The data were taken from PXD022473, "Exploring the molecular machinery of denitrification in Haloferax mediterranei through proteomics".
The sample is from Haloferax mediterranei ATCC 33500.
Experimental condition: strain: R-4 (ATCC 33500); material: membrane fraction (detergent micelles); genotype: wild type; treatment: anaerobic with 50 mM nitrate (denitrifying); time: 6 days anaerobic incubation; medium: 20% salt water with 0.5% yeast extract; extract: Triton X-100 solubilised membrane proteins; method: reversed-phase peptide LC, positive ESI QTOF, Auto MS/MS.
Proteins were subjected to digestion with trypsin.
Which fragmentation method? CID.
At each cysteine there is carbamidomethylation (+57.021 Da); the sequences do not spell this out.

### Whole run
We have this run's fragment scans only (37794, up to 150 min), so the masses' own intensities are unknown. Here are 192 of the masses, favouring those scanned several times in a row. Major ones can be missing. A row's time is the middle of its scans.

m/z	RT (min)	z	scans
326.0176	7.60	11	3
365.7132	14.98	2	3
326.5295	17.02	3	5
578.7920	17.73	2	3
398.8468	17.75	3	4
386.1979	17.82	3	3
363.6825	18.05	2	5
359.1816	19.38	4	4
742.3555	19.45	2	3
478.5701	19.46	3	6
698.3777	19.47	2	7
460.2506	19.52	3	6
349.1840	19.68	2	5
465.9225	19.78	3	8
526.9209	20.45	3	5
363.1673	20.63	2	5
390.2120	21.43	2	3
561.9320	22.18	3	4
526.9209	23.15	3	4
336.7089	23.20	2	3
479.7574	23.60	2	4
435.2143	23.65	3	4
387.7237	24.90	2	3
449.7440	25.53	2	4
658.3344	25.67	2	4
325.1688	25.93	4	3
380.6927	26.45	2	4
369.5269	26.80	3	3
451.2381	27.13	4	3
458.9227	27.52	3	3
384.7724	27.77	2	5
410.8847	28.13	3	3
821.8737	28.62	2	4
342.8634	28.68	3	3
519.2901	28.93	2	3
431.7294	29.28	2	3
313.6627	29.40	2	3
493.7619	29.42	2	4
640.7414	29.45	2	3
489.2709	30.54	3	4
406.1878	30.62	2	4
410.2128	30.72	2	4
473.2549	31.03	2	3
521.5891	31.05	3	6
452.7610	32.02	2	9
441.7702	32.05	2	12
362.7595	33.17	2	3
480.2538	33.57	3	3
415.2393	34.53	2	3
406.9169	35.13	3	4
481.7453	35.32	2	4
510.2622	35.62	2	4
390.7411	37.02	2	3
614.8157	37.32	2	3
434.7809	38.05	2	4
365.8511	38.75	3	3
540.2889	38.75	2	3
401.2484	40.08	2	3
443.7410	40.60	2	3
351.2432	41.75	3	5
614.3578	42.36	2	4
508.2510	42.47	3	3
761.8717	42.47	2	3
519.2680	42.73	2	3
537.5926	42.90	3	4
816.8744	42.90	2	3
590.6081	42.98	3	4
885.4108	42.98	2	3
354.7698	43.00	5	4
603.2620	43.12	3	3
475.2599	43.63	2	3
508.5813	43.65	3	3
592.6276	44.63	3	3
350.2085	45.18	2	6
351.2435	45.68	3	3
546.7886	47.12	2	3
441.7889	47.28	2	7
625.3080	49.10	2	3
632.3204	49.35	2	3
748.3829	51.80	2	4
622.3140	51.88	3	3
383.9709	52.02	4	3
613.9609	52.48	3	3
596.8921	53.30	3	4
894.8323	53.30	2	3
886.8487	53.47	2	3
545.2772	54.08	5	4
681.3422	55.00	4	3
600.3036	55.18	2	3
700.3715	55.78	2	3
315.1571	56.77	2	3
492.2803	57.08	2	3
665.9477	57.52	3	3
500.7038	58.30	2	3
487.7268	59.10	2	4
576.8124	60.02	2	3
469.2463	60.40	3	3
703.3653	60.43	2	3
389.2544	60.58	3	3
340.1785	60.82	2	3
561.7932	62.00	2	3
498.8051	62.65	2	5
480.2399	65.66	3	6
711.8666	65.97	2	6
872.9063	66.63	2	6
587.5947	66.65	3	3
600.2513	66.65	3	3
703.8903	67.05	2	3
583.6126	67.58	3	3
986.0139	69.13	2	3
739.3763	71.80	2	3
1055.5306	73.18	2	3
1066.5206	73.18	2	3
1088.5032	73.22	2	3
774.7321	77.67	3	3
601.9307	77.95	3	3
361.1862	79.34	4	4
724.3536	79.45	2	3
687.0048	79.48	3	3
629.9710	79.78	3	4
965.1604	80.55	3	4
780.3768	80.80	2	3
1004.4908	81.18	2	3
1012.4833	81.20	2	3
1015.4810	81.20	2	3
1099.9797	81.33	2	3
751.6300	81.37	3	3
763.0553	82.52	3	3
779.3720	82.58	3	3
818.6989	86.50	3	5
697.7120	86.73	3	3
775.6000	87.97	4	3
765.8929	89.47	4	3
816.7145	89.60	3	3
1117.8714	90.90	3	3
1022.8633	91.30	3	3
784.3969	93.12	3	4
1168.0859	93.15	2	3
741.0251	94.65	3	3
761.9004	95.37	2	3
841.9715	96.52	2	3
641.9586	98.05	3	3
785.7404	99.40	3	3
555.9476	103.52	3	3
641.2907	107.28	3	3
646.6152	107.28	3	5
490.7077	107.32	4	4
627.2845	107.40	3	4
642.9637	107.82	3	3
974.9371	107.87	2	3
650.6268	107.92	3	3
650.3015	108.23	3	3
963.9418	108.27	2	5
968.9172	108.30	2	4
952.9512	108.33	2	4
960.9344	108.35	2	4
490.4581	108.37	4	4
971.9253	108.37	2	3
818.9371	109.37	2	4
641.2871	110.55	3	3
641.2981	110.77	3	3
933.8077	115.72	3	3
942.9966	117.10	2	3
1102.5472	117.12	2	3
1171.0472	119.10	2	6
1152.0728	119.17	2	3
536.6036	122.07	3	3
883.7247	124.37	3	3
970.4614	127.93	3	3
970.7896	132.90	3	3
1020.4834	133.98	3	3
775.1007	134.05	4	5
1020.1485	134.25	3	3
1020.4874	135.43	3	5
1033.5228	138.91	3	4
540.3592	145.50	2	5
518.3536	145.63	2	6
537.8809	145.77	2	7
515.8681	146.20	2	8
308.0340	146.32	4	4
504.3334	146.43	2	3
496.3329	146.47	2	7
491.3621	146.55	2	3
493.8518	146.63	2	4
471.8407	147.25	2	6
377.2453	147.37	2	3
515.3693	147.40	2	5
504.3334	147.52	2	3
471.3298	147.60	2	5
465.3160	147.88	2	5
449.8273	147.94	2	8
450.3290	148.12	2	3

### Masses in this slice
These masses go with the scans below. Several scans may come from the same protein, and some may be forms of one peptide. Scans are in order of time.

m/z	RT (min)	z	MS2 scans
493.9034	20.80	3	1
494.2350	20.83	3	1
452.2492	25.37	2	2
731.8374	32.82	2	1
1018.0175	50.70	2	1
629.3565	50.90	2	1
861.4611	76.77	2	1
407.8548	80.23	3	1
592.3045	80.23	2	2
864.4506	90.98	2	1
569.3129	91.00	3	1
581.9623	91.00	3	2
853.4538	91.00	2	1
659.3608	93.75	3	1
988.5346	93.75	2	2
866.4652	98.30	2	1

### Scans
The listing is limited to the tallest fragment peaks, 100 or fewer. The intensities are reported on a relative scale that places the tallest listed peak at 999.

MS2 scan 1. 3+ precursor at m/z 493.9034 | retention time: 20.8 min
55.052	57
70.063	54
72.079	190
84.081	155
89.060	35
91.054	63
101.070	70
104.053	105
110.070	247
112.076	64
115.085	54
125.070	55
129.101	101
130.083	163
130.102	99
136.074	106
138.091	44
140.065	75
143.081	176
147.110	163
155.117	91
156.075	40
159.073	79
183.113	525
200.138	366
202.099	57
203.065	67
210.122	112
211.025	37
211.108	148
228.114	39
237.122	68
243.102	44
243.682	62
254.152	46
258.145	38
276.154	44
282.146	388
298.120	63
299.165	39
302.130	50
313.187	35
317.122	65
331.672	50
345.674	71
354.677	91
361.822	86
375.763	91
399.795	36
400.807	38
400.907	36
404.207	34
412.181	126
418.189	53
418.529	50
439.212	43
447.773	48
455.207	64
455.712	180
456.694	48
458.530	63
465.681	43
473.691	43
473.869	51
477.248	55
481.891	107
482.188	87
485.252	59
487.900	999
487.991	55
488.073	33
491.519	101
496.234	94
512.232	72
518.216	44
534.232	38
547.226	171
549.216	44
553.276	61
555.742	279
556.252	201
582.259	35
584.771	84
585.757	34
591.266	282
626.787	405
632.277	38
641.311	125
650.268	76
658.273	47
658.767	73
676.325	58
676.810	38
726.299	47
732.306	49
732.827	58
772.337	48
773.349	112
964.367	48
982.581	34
What it could be:
1. QVAASNHMTTYEK: 99%
Peak assignments: 72.079 = imm V, 84.081 = imm K-NH3, 101.070 = a1, 104.053 = imm M, 110.070 = imm H, 115.085 = AA-CO internal, 129.101 = y1-H2O, 136.074 = imm Y, 143.081 = AA internal, 200.138 = a2, 210.122 = b2-H2O, 211.108 = b2-NH3, 258.145 = y2-H2O, 276.154 = y2, 282.146 = b3-NH3, 345.674 = b7-H2O++, 354.677 = b7++, 418.189 = y11+++, 439.212 = y3, 455.207 = y7++, 487.900 = p-H2O+++, 512.232 = y8++, 547.226 = y9-NH3++, 553.276 = b6-H2O, 555.742 = y9++, 582.259 = y10-H2O++, 591.266 = y10++, 626.787 = y11++, 641.311 = y5, 676.325 = y12++

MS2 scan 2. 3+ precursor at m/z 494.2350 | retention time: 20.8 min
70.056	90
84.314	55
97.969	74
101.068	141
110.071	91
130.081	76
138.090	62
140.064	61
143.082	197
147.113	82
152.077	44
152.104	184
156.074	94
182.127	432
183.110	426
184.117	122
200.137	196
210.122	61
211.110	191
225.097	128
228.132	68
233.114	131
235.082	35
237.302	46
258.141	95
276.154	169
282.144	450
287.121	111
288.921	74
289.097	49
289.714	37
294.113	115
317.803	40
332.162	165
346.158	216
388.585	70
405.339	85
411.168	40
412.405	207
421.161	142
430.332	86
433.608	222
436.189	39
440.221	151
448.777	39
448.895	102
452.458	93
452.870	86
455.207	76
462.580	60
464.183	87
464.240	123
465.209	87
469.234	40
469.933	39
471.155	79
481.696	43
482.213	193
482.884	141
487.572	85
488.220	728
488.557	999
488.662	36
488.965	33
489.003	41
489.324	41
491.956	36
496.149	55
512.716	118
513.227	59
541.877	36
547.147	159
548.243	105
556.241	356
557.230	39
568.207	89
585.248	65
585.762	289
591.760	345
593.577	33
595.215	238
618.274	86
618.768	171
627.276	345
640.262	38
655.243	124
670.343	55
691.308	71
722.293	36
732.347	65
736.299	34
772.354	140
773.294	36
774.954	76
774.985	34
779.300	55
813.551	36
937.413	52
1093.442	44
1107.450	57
Against scan 1, the neutral mass is about 0.99 Da heavier. Shared peaks include scan 1's y2 and y7++. Shifted by that mass, divided by the ion's charge: that scan's y8++ to 512.716, y9++ to 556.241, y10++ to 591.760, y11++ to 627.276.
What it could be:
1. QVAASN[Deamidated]HMTTYEK: 90%
Peak assignments: 110.071 = imm H, 143.082 = AA internal, 147.113 = y1, 200.137 = a2, 210.122 = b2-H2O, 211.110 = b2-NH3, 228.132 = b2, 258.141 = y2-H2O, 276.154 = y2, 282.144 = b3-NH3, 346.158 = b7-H2O++, 440.221 = b5-NH3, 455.207 = y7++, 488.220 = p-H2O+++, 488.557 = p-NH3+++, 512.716 = y8++, 513.227 = b10-NH3++, 556.241 = y9++, 591.760 = y10++, 618.274 = y11-H2O++, 618.768 = y11-NH3++, 627.276 = y11++, 691.308 = b7-H2O, 772.354 = y6, 1093.442 = y9-H2O

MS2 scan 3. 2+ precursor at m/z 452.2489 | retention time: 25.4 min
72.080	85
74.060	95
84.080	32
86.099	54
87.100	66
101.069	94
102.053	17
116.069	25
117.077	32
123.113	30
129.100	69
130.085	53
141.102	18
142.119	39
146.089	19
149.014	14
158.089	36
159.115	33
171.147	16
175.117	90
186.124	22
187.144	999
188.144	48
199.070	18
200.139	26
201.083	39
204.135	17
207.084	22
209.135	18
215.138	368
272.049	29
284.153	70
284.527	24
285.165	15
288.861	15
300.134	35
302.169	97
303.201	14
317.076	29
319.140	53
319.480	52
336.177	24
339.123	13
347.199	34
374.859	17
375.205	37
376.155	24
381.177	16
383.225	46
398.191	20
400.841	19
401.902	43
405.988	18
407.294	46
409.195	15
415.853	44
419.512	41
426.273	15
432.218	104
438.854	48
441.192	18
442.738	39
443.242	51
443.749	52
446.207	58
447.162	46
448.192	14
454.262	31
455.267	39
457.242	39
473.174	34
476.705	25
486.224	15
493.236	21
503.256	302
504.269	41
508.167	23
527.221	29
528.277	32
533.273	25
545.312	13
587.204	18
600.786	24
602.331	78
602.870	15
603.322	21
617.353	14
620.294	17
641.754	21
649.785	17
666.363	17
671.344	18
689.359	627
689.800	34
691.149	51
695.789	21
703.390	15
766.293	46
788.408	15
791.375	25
What it could be:
1. TLSVAGAER: 99%
Peak assignments: 72.080 = imm V, 74.060 = a1, 86.099 = imm L/I, 102.053 = imm E, 175.117 = y1, 187.144 = a2, 215.138 = b2, 302.169 = b3, 336.177 = y7-H2O++, 375.205 = y3, 383.225 = b4-H2O, 432.218 = y4, 443.242 = p-H2O++, 454.262 = b5-H2O, 486.224 = y5-NH3, 503.256 = y5, 602.331 = y6, 671.344 = y7-H2O, 689.359 = y7

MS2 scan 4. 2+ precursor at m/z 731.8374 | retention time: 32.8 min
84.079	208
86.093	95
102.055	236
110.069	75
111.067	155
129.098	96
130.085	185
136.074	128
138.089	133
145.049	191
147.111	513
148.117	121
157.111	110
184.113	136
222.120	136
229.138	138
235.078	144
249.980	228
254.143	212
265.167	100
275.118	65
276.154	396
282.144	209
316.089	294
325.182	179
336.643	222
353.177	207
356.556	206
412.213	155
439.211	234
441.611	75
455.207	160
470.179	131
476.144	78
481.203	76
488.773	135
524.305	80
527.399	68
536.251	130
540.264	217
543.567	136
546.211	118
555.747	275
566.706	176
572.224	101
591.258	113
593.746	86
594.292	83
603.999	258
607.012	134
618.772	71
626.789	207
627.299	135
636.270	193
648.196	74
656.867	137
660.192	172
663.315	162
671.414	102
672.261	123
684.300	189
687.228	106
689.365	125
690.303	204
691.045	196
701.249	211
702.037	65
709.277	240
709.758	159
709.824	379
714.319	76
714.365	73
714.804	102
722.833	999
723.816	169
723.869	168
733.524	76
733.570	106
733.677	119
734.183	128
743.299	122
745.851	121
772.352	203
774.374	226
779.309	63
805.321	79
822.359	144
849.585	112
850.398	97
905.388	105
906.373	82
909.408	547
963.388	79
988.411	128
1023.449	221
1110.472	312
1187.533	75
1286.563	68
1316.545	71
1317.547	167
Relative to scan 1, this peptide measures about 17.03 Da lighter. Shared peaks include that scan's y2, y3, y7++, y9++, y10++ and y11++.
What it could be:
1. [Gln->pyro-Glu]-QVAASNHMTTYEK: 99%
Peak assignments: 84.079 = imm K-NH3, 102.055 = imm E, 110.069 = imm H, 130.085 = y1-NH3, 136.074 = imm Y, 147.111 = y1, 276.154 = y2, 282.144 = b3, 353.177 = b4, 439.211 = y3, 455.207 = y7++, 470.179 = SNHM internal, 536.251 = b6-H2O, 540.264 = y4, 555.747 = y9++, 591.258 = y10++, 626.789 = y11++, 722.833 = p-H2O++, 772.352 = y6, 805.321 = b8-NH3, 822.359 = b8, 905.388 = b9-H2O, 906.373 = b9-NH3, 909.408 = y7, 1023.449 = y8, 1110.472 = y9, 1187.533 = b11, 1316.545 = b12

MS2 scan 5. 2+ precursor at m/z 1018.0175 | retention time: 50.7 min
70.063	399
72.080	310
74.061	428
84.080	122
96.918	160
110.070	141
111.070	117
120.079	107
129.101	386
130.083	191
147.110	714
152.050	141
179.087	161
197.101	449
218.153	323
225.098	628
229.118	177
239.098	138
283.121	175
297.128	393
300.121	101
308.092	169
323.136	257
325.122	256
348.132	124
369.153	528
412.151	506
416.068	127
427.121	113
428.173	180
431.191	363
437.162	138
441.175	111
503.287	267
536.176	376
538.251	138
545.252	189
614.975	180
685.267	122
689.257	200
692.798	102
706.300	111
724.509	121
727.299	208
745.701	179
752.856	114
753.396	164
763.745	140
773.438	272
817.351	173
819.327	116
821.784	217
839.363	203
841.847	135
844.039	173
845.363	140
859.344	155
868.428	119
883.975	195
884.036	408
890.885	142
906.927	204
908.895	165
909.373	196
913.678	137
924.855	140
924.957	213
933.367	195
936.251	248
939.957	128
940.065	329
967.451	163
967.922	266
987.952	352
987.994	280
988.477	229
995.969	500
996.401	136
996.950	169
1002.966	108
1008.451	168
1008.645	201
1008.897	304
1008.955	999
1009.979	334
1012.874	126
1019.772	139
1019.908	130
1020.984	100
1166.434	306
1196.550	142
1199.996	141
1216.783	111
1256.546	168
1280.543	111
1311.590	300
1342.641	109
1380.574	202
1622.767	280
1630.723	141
What it could be: not identified

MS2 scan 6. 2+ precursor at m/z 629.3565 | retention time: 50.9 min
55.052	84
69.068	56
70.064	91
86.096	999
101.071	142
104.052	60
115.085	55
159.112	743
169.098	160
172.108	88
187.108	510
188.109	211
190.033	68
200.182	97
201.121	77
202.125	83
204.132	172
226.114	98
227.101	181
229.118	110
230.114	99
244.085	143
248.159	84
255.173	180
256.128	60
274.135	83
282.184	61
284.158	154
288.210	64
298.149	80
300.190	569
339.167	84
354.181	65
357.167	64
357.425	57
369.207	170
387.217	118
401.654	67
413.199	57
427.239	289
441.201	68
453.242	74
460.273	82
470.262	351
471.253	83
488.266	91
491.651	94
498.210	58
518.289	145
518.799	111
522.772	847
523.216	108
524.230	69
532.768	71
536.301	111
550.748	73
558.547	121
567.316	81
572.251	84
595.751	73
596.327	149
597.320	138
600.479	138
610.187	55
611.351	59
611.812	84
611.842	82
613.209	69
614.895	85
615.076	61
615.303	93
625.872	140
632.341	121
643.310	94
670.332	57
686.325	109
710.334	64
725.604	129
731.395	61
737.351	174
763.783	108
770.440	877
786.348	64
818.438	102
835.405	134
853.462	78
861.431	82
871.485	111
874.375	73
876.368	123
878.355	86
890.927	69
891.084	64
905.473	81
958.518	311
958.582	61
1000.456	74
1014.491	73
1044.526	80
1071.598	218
What it could be:
1. SVISTPAVEVAGK: 55%
Peak assignments: 70.064 = imm P, 86.096 = imm L/I, 159.112 = a2, 169.098 = b2-H2O, 187.108 = b2, 201.121 = IS internal, 204.132 = y2, 229.118 = VE internal, 282.184 = b3-H2O, 300.190 = b3, 369.207 = b4-H2O, 387.217 = b4, 427.239 = y9-H2O++, 460.273 = a5, 470.262 = b5-H2O, 471.253 = y10-NH3++, 488.266 = b5, 536.301 = y11++, 567.316 = b6-H2O, 770.440 = y8, 853.462 = y9-H2O, 871.485 = y9, 958.518 = y10, 1071.598 = y11

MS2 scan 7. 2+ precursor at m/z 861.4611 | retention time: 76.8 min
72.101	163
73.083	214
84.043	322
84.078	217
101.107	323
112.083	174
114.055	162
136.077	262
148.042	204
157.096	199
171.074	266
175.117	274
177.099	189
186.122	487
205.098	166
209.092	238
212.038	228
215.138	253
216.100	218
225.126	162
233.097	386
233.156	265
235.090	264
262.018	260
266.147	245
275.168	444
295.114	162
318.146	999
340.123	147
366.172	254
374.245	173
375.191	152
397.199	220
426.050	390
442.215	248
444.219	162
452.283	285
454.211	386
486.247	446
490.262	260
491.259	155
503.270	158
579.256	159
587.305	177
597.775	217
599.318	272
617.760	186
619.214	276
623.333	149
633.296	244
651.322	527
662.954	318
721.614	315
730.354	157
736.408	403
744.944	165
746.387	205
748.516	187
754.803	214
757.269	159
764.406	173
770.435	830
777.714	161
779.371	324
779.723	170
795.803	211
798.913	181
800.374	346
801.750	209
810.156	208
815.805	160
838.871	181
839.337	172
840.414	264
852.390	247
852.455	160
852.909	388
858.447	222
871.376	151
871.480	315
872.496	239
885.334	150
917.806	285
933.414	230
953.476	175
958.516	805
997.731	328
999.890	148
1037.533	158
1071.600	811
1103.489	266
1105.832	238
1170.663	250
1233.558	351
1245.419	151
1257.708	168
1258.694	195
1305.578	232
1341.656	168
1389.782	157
What it could be:
1. LGM[Oxidation]FSVISTPAVEVAGK: 99%
Peak assignments: 84.043 = imm E-H2O, 101.107 = imm K, 186.122 = y2-H2O, 275.168 = y3, 318.146 = b3, 374.245 = y4, 486.247 = y5-NH3, 633.296 = b6-H2O, 651.322 = b6, 736.408 = a7, 746.387 = b7-H2O, 764.406 = b7, 770.435 = y8, 852.455 = p-H2O++, 871.480 = y9, 958.516 = y10, 1071.600 = y11, 1170.663 = y12, 1257.708 = y13

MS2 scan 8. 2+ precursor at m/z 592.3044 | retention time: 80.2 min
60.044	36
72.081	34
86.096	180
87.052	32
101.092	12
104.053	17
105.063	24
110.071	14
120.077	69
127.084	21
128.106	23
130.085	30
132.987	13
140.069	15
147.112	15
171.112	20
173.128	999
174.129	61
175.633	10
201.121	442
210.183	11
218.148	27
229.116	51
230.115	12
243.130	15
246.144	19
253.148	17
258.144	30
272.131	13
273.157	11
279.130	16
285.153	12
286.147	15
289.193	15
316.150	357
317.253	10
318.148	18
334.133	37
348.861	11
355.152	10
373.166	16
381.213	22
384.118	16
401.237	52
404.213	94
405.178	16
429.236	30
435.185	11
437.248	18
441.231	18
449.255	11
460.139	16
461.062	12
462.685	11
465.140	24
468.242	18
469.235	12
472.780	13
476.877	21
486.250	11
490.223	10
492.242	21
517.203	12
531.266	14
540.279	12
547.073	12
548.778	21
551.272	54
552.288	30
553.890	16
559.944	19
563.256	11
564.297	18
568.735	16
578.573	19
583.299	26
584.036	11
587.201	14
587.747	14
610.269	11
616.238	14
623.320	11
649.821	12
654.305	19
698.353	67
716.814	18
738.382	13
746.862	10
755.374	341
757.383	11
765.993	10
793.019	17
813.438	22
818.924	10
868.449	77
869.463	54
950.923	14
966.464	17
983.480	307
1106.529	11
What it could be:
1. SIDLGFFGEAK: 99%
Peak assignments: 60.044 = a1, 86.096 = imm L/I, 120.077 = imm F, 130.085 = y1-NH3, 147.112 = y1, 171.112 = LG internal, 173.128 = a2, 201.121 = b2, 218.148 = y2, 229.116 = ID internal, 316.150 = b3, 401.237 = a4, 404.213 = y4, 429.236 = b4, 468.242 = b5-H2O, 486.250 = b5, 492.242 = y9++, 540.279 = y10-NH3++, 548.778 = y10++, 551.272 = y5, 583.299 = p-H2O++, 698.353 = y6, 755.374 = y7, 868.449 = y8, 966.464 = b9, 983.480 = y9

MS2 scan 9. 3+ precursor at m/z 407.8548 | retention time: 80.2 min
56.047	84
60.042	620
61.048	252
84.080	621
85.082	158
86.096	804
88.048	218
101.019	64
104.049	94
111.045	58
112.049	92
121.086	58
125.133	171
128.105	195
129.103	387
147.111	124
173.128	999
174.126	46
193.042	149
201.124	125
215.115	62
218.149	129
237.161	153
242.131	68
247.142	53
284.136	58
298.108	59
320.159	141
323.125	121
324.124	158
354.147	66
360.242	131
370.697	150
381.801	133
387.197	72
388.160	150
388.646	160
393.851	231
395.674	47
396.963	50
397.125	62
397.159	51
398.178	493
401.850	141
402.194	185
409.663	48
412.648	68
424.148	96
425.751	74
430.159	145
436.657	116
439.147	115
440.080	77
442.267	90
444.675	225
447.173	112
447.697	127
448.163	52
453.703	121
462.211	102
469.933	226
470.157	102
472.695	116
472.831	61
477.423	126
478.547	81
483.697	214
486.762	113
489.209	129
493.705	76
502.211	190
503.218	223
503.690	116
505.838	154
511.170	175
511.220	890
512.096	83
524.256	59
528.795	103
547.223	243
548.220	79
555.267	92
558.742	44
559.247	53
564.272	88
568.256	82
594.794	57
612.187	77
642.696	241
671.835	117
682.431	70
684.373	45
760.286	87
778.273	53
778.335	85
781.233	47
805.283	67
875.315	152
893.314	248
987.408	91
Compared with scan 8, the neutral mass is about 37.95 Da heavier. The peaks in common include scan 8's b2, y1 and y2. Moved by the same mass, divided by the ion's charge: that scan's y9++ to 511.220.
What it could be:
1. SIDLGFFGEAK with a calcium ion in place of two protons (+37.947 Da) (unlocalised): 90%
Peak assignments: 84.080 = imm K-NH3, 86.096 = imm L/I, 129.103 = y1-H2O, 147.111 = y1, 173.128 = a2, 201.124 = b2, 218.149 = y2, 388.160 = y7-H2O++, 388.646 = y7-NH3++, 397.159 = y7++, 401.850 = p-H2O+++, 424.148 = y4-H2O, 453.703 = y8++, 502.211 = y9-H2O++, 511.220 = y9++, 559.247 = y10-NH3++

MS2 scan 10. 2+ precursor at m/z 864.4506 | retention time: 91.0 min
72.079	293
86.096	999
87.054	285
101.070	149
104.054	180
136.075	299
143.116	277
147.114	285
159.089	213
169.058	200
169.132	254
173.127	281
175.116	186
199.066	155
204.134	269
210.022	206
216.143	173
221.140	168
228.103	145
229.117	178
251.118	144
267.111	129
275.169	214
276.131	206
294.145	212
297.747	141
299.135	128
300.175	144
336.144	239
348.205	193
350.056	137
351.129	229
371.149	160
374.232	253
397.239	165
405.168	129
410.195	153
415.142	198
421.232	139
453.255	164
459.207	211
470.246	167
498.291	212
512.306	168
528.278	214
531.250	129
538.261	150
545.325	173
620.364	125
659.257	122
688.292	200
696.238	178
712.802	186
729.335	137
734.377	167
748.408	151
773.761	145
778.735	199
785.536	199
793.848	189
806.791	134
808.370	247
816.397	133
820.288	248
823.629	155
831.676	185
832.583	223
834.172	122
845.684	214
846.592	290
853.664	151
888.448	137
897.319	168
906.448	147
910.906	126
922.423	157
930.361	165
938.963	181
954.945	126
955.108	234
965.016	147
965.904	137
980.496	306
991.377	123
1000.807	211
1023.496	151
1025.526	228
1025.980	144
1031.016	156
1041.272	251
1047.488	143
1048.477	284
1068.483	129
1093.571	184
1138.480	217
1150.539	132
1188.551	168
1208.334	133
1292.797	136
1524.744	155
What it could be:
1. LGMFSVISTPAVEVAGK with a sodium ion in place of a proton (+21.982 Da) (unlocalised): 30%
Peak assignments: 72.079 = imm V, 86.096 = imm L/I, 104.054 = imm M, 143.116 = a2, 147.114 = y1, 204.134 = y2, 275.169 = y3, 374.232 = y4, 748.408 = b7, 980.496 = y10, 1093.571 = y11, 1524.744 = b15

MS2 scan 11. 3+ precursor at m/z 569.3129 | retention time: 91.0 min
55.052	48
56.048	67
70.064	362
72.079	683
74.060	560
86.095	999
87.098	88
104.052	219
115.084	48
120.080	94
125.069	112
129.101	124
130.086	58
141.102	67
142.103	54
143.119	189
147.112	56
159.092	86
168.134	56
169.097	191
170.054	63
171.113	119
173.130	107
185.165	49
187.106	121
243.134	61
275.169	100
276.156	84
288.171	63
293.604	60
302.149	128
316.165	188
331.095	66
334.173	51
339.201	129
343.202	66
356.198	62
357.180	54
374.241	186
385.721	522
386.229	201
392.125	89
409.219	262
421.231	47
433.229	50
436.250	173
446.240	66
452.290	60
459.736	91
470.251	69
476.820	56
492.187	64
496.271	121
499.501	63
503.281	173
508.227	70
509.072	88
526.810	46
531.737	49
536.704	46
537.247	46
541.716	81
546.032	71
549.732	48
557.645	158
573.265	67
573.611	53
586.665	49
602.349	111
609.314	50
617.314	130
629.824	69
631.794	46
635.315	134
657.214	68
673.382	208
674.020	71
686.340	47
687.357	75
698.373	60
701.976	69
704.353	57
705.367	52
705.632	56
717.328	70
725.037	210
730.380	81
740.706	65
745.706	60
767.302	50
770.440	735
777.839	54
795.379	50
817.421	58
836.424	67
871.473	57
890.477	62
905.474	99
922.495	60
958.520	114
Against scan 7, the neutral mass is about 15.99 Da lighter. The peaks in common include that scan's y3, y4, y8, y9 and y10. Shifted by that mass: scan 7's b3 to 302.149.
What it could be:
1. LGMFSVISTPAVEVAGK: 99%
Peak assignments: 70.064 = imm P, 72.079 = imm V, 74.060 = y1++, 86.095 = imm L/I, 87.098 = imm L/I isotope, 104.052 = imm M, 120.080 = imm F, 129.101 = y1-H2O, 130.086 = y1-NH3, 141.102 = PA-CO internal, 143.119 = a2, 147.112 = y1, 169.097 = PA internal, 171.113 = b2, 187.106 = y2-NH3, 275.169 = y3, 302.149 = b3, 316.165 = FSV-H2O internal, 334.173 = FSV internal, 374.241 = y4, 385.721 = y8++, 436.250 = y9++, 503.281 = y5, 602.349 = y6, 617.314 = b6-H2O, 635.315 = b6, 673.382 = y7, 770.440 = y8, 817.421 = b8-H2O, 871.473 = y9, 958.520 = y10

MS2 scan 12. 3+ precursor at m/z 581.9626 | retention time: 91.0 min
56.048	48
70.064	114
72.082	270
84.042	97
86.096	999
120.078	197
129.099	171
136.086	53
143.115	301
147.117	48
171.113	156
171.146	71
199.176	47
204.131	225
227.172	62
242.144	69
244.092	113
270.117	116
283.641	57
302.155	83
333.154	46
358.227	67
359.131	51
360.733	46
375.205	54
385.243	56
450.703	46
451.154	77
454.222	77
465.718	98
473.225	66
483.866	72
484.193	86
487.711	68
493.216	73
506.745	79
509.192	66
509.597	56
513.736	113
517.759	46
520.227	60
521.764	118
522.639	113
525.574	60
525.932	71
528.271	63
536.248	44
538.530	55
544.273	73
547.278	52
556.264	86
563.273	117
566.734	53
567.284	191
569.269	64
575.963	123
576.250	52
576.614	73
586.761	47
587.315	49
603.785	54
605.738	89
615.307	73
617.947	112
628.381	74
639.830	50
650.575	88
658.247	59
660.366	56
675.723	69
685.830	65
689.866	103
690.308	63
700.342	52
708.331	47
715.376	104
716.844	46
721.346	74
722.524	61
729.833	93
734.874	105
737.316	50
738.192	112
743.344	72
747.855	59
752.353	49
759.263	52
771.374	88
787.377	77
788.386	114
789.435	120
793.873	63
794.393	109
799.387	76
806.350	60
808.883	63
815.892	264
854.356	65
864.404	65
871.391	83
What it could be: no reliable match

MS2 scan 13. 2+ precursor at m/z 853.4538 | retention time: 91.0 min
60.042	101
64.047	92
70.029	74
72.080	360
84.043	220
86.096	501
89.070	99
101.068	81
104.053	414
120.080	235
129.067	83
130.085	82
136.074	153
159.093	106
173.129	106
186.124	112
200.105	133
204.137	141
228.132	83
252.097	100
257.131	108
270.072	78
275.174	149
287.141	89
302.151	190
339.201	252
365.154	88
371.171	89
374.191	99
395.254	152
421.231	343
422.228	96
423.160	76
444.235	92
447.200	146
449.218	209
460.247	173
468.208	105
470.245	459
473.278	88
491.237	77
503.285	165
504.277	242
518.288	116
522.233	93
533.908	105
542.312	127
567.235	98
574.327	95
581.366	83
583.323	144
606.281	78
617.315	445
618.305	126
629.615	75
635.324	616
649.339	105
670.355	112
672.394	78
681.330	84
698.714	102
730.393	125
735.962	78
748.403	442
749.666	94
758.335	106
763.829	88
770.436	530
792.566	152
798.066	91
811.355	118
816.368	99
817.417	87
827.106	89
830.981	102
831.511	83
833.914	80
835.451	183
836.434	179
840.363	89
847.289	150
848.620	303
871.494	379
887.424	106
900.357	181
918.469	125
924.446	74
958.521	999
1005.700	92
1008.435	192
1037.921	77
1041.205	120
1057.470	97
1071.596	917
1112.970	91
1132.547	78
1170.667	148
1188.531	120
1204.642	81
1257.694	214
Same neutral mass as scan 11, at another charge and at about the same time. The peaks in common include scan 11's b3, b6, y3, y5, y8 and y10.
What it could be:
1. LGMFSVISTPAVEVAGK: 90%
Peak assignments: 72.080 = imm V, 84.043 = imm E-H2O, 86.096 = imm L/I, 104.053 = imm M, 120.080 = imm F, 129.067 = AG internal, 130.085 = y1-NH3, 186.124 = y2-H2O, 204.137 = y2, 228.132 = VAG internal, 275.174 = y3, 302.151 = b3, 449.218 = b4, 503.285 = y5, 617.315 = b6-H2O, 635.324 = b6, 730.393 = b7-H2O, 748.403 = b7, 770.436 = y8, 817.417 = b8-H2O, 835.451 = b8, 871.494 = y9, 918.469 = b9-H2O, 958.521 = y10, 1071.596 = y11, 1170.667 = y12, 1257.694 = y13

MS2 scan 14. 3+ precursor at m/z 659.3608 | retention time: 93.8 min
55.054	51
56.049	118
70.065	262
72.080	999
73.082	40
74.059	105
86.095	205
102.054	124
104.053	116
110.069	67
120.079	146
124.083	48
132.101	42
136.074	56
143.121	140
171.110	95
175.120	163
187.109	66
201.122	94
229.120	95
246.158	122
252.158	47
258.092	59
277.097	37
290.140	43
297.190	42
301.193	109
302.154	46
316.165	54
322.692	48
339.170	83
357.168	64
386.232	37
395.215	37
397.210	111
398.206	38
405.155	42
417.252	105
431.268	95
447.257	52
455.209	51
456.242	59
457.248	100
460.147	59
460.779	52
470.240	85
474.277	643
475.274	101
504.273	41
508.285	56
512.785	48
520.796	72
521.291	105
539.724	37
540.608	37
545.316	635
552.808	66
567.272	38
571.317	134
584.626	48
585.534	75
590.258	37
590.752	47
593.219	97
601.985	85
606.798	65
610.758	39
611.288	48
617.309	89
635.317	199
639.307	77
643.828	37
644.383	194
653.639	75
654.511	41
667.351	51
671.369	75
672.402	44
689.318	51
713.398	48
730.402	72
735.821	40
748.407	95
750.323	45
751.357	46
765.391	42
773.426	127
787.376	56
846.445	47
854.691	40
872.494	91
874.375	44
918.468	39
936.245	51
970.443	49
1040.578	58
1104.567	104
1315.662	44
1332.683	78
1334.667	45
Compared with scan 11, this peptide measures about 270.14 Da heavier. The peaks in common include scan 11's b2, b3 and b6. Shifted by that mass: scan 11's y1 to 417.252 (y3 here), y3 to 545.316 (y5 here), y4 to 644.383 (y6 here), y5 to 773.426 (y7 here), y6 to 872.494 (y8 here).
What it could be:
1. LGMFSVISTPAVEVAGK[Carbamyl]AR: 90%
Peak assignments: 70.065 = imm P, 72.080 = imm V, 73.082 = imm V isotope, 74.059 = imm T, 86.095 = imm L/I, 102.054 = imm E, 104.053 = imm M, 120.079 = imm F, 143.121 = a2, 171.110 = b2, 175.120 = y1, 187.109 = SV internal, 201.122 = IS internal, 229.120 = VE internal, 246.158 = y2, 302.154 = b3, 322.692 = y6++, 397.210 = PAVE internal, 417.252 = y3, 447.257 = FSVI internal, 457.248 = y4-NH3, 474.277 = y4, 520.796 = y10++, 545.316 = y5, 571.317 = y11++, 617.309 = b6-H2O, 635.317 = b6, 644.383 = y6, 671.369 = y13++, 730.402 = b7-H2O, 748.407 = b7, 773.426 = y7, 872.494 = y8, 918.468 = b9-H2O, 1040.578 = y10, 1104.567 = b11, 1332.683 = b13

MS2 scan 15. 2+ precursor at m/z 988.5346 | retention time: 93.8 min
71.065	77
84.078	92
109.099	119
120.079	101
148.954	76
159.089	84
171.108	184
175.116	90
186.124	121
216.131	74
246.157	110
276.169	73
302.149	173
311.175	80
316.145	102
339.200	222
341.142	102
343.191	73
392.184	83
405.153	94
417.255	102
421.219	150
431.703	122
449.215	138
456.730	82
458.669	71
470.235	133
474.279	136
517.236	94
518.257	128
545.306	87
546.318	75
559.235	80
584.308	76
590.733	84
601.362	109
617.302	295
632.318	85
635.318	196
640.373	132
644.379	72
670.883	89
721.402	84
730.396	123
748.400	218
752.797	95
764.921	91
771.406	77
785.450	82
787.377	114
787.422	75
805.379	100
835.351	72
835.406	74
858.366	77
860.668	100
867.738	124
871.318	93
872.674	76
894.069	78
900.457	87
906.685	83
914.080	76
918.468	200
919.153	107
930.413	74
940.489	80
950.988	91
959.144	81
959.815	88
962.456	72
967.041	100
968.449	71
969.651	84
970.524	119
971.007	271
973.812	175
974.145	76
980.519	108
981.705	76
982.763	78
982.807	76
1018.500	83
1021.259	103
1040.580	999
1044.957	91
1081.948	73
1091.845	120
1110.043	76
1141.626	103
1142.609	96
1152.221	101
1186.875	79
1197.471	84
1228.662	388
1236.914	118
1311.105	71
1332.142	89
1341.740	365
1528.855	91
Same neutral mass as scan 14, at another charge and at about the same time. The peaks in common include that scan's b7, y1, y2, y3, y4, y5, y6 and y10.
What it could be:
1. LGMFSVISTPAVEVAGK[Carbamyl]AR: 90%
Peak assignments: 120.079 = imm F, 175.116 = y1, 246.157 = y2, 302.149 = b3, 417.255 = y3, 449.215 = b4, 474.279 = y4, 545.306 = y5, 617.302 = b6-H2O, 635.318 = b6, 644.379 = y6, 730.396 = b7-H2O, 748.400 = b7, 918.468 = b9-H2O, 1040.580 = y10, 1141.626 = y11, 1228.662 = y12, 1341.740 = y13

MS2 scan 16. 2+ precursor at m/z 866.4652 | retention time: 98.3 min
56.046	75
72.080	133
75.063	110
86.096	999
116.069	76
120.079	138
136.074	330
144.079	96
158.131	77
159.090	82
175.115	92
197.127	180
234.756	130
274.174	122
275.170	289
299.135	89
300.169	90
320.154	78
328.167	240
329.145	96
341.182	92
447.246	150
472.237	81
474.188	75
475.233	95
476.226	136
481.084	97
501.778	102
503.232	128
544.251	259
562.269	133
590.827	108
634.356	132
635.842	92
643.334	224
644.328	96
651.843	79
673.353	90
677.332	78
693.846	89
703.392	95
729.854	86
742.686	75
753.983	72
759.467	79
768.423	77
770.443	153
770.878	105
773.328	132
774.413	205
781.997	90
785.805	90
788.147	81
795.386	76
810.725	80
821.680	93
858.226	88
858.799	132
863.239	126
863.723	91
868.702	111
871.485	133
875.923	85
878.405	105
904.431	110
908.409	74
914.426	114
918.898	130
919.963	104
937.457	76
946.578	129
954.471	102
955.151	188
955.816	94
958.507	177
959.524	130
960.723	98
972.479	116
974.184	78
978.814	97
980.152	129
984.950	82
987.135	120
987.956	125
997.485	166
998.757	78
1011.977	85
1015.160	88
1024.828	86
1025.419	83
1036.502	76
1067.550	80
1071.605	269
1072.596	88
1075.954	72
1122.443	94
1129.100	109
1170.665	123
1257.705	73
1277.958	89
Compared with scan 11, this peptide measures about 26.00 Da heavier. Shared peaks include scan 11's y3, y8, y9 and y10.
What it could be:
1. [Delta:H(2)C(2)]-LGMFSVISTPAVEVAGK: 85%
Peak assignments: 72.080 = imm V, 86.096 = imm L/I, 120.079 = imm F, 197.127 = b2, 275.170 = y3, 300.169 = a3, 328.167 = b3, 475.233 = b4, 544.251 = b5-H2O, 562.269 = b5, 643.334 = b6-H2O, 768.423 = y15++, 770.443 = y8, 774.413 = b7, 871.485 = y9, 958.507 = y10, 1071.605 = y11, 1170.665 = y12, 1257.705 = y13

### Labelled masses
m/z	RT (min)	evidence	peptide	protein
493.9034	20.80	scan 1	QVAASNHMTTYEK	Lipoprotein (I3R5G1)
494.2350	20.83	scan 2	QVAASN[Deamidated]HMTTYEK	Lipoprotein (I3R5G1)
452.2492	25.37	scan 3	TLSVAGAER	Lipoprotein (I3R5G1)
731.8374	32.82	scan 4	[Gln->pyro-Glu]-QVAASNHMTTYEK	Lipoprotein (I3R5G1)
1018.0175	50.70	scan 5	unlabelled	-
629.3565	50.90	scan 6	SVISTPAVEVAGK (uncertain)	Lipoprotein (I3R5G1), if the peptide is right
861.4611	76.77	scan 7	LGM[Oxidation]FSVISTPAVEVAGK	Lipoprotein (I3R5G1)
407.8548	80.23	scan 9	SIDLGFFGEAK plus a calcium ion in place of two protons (+37.947 Da), site not determined	Lipoprotein (I3R5G1)
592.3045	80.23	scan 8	SIDLGFFGEAK	Lipoprotein (I3R5G1)
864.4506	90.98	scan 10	LGMFSVISTPAVEVAGK and a sodium ion in place of a proton (+21.982 Da), position not fixed by the fragments (only a guess)	Lipoprotein (I3R5G1), if the peptide is right
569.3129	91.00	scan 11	LGMFSVISTPAVEVAGK	Lipoprotein (I3R5G1)
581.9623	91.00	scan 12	unlabelled	-
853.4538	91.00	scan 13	LGMFSVISTPAVEVAGK	Lipoprotein (I3R5G1)
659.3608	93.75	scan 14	LGMFSVISTPAVEVAGK[Carbamyl]AR	Lipoprotein (I3R5G1)
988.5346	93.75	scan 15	LGMFSVISTPAVEVAGK[Carbamyl]AR	Lipoprotein (I3R5G1)
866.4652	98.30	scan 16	[Delta:H(2)C(2)]-LGMFSVISTPAVEVAGK	Lipoprotein (I3R5G1)

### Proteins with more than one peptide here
- Scans 1, 2, 3, 4, 7, 8, 9, 11, 13, 14, 15 and 16: 5 peptides of Lipoprotein (HFX_1766, I3R5G1). These scans cover residues 63-114 of its 216 residues. Scans 6 and 10 may belong here too.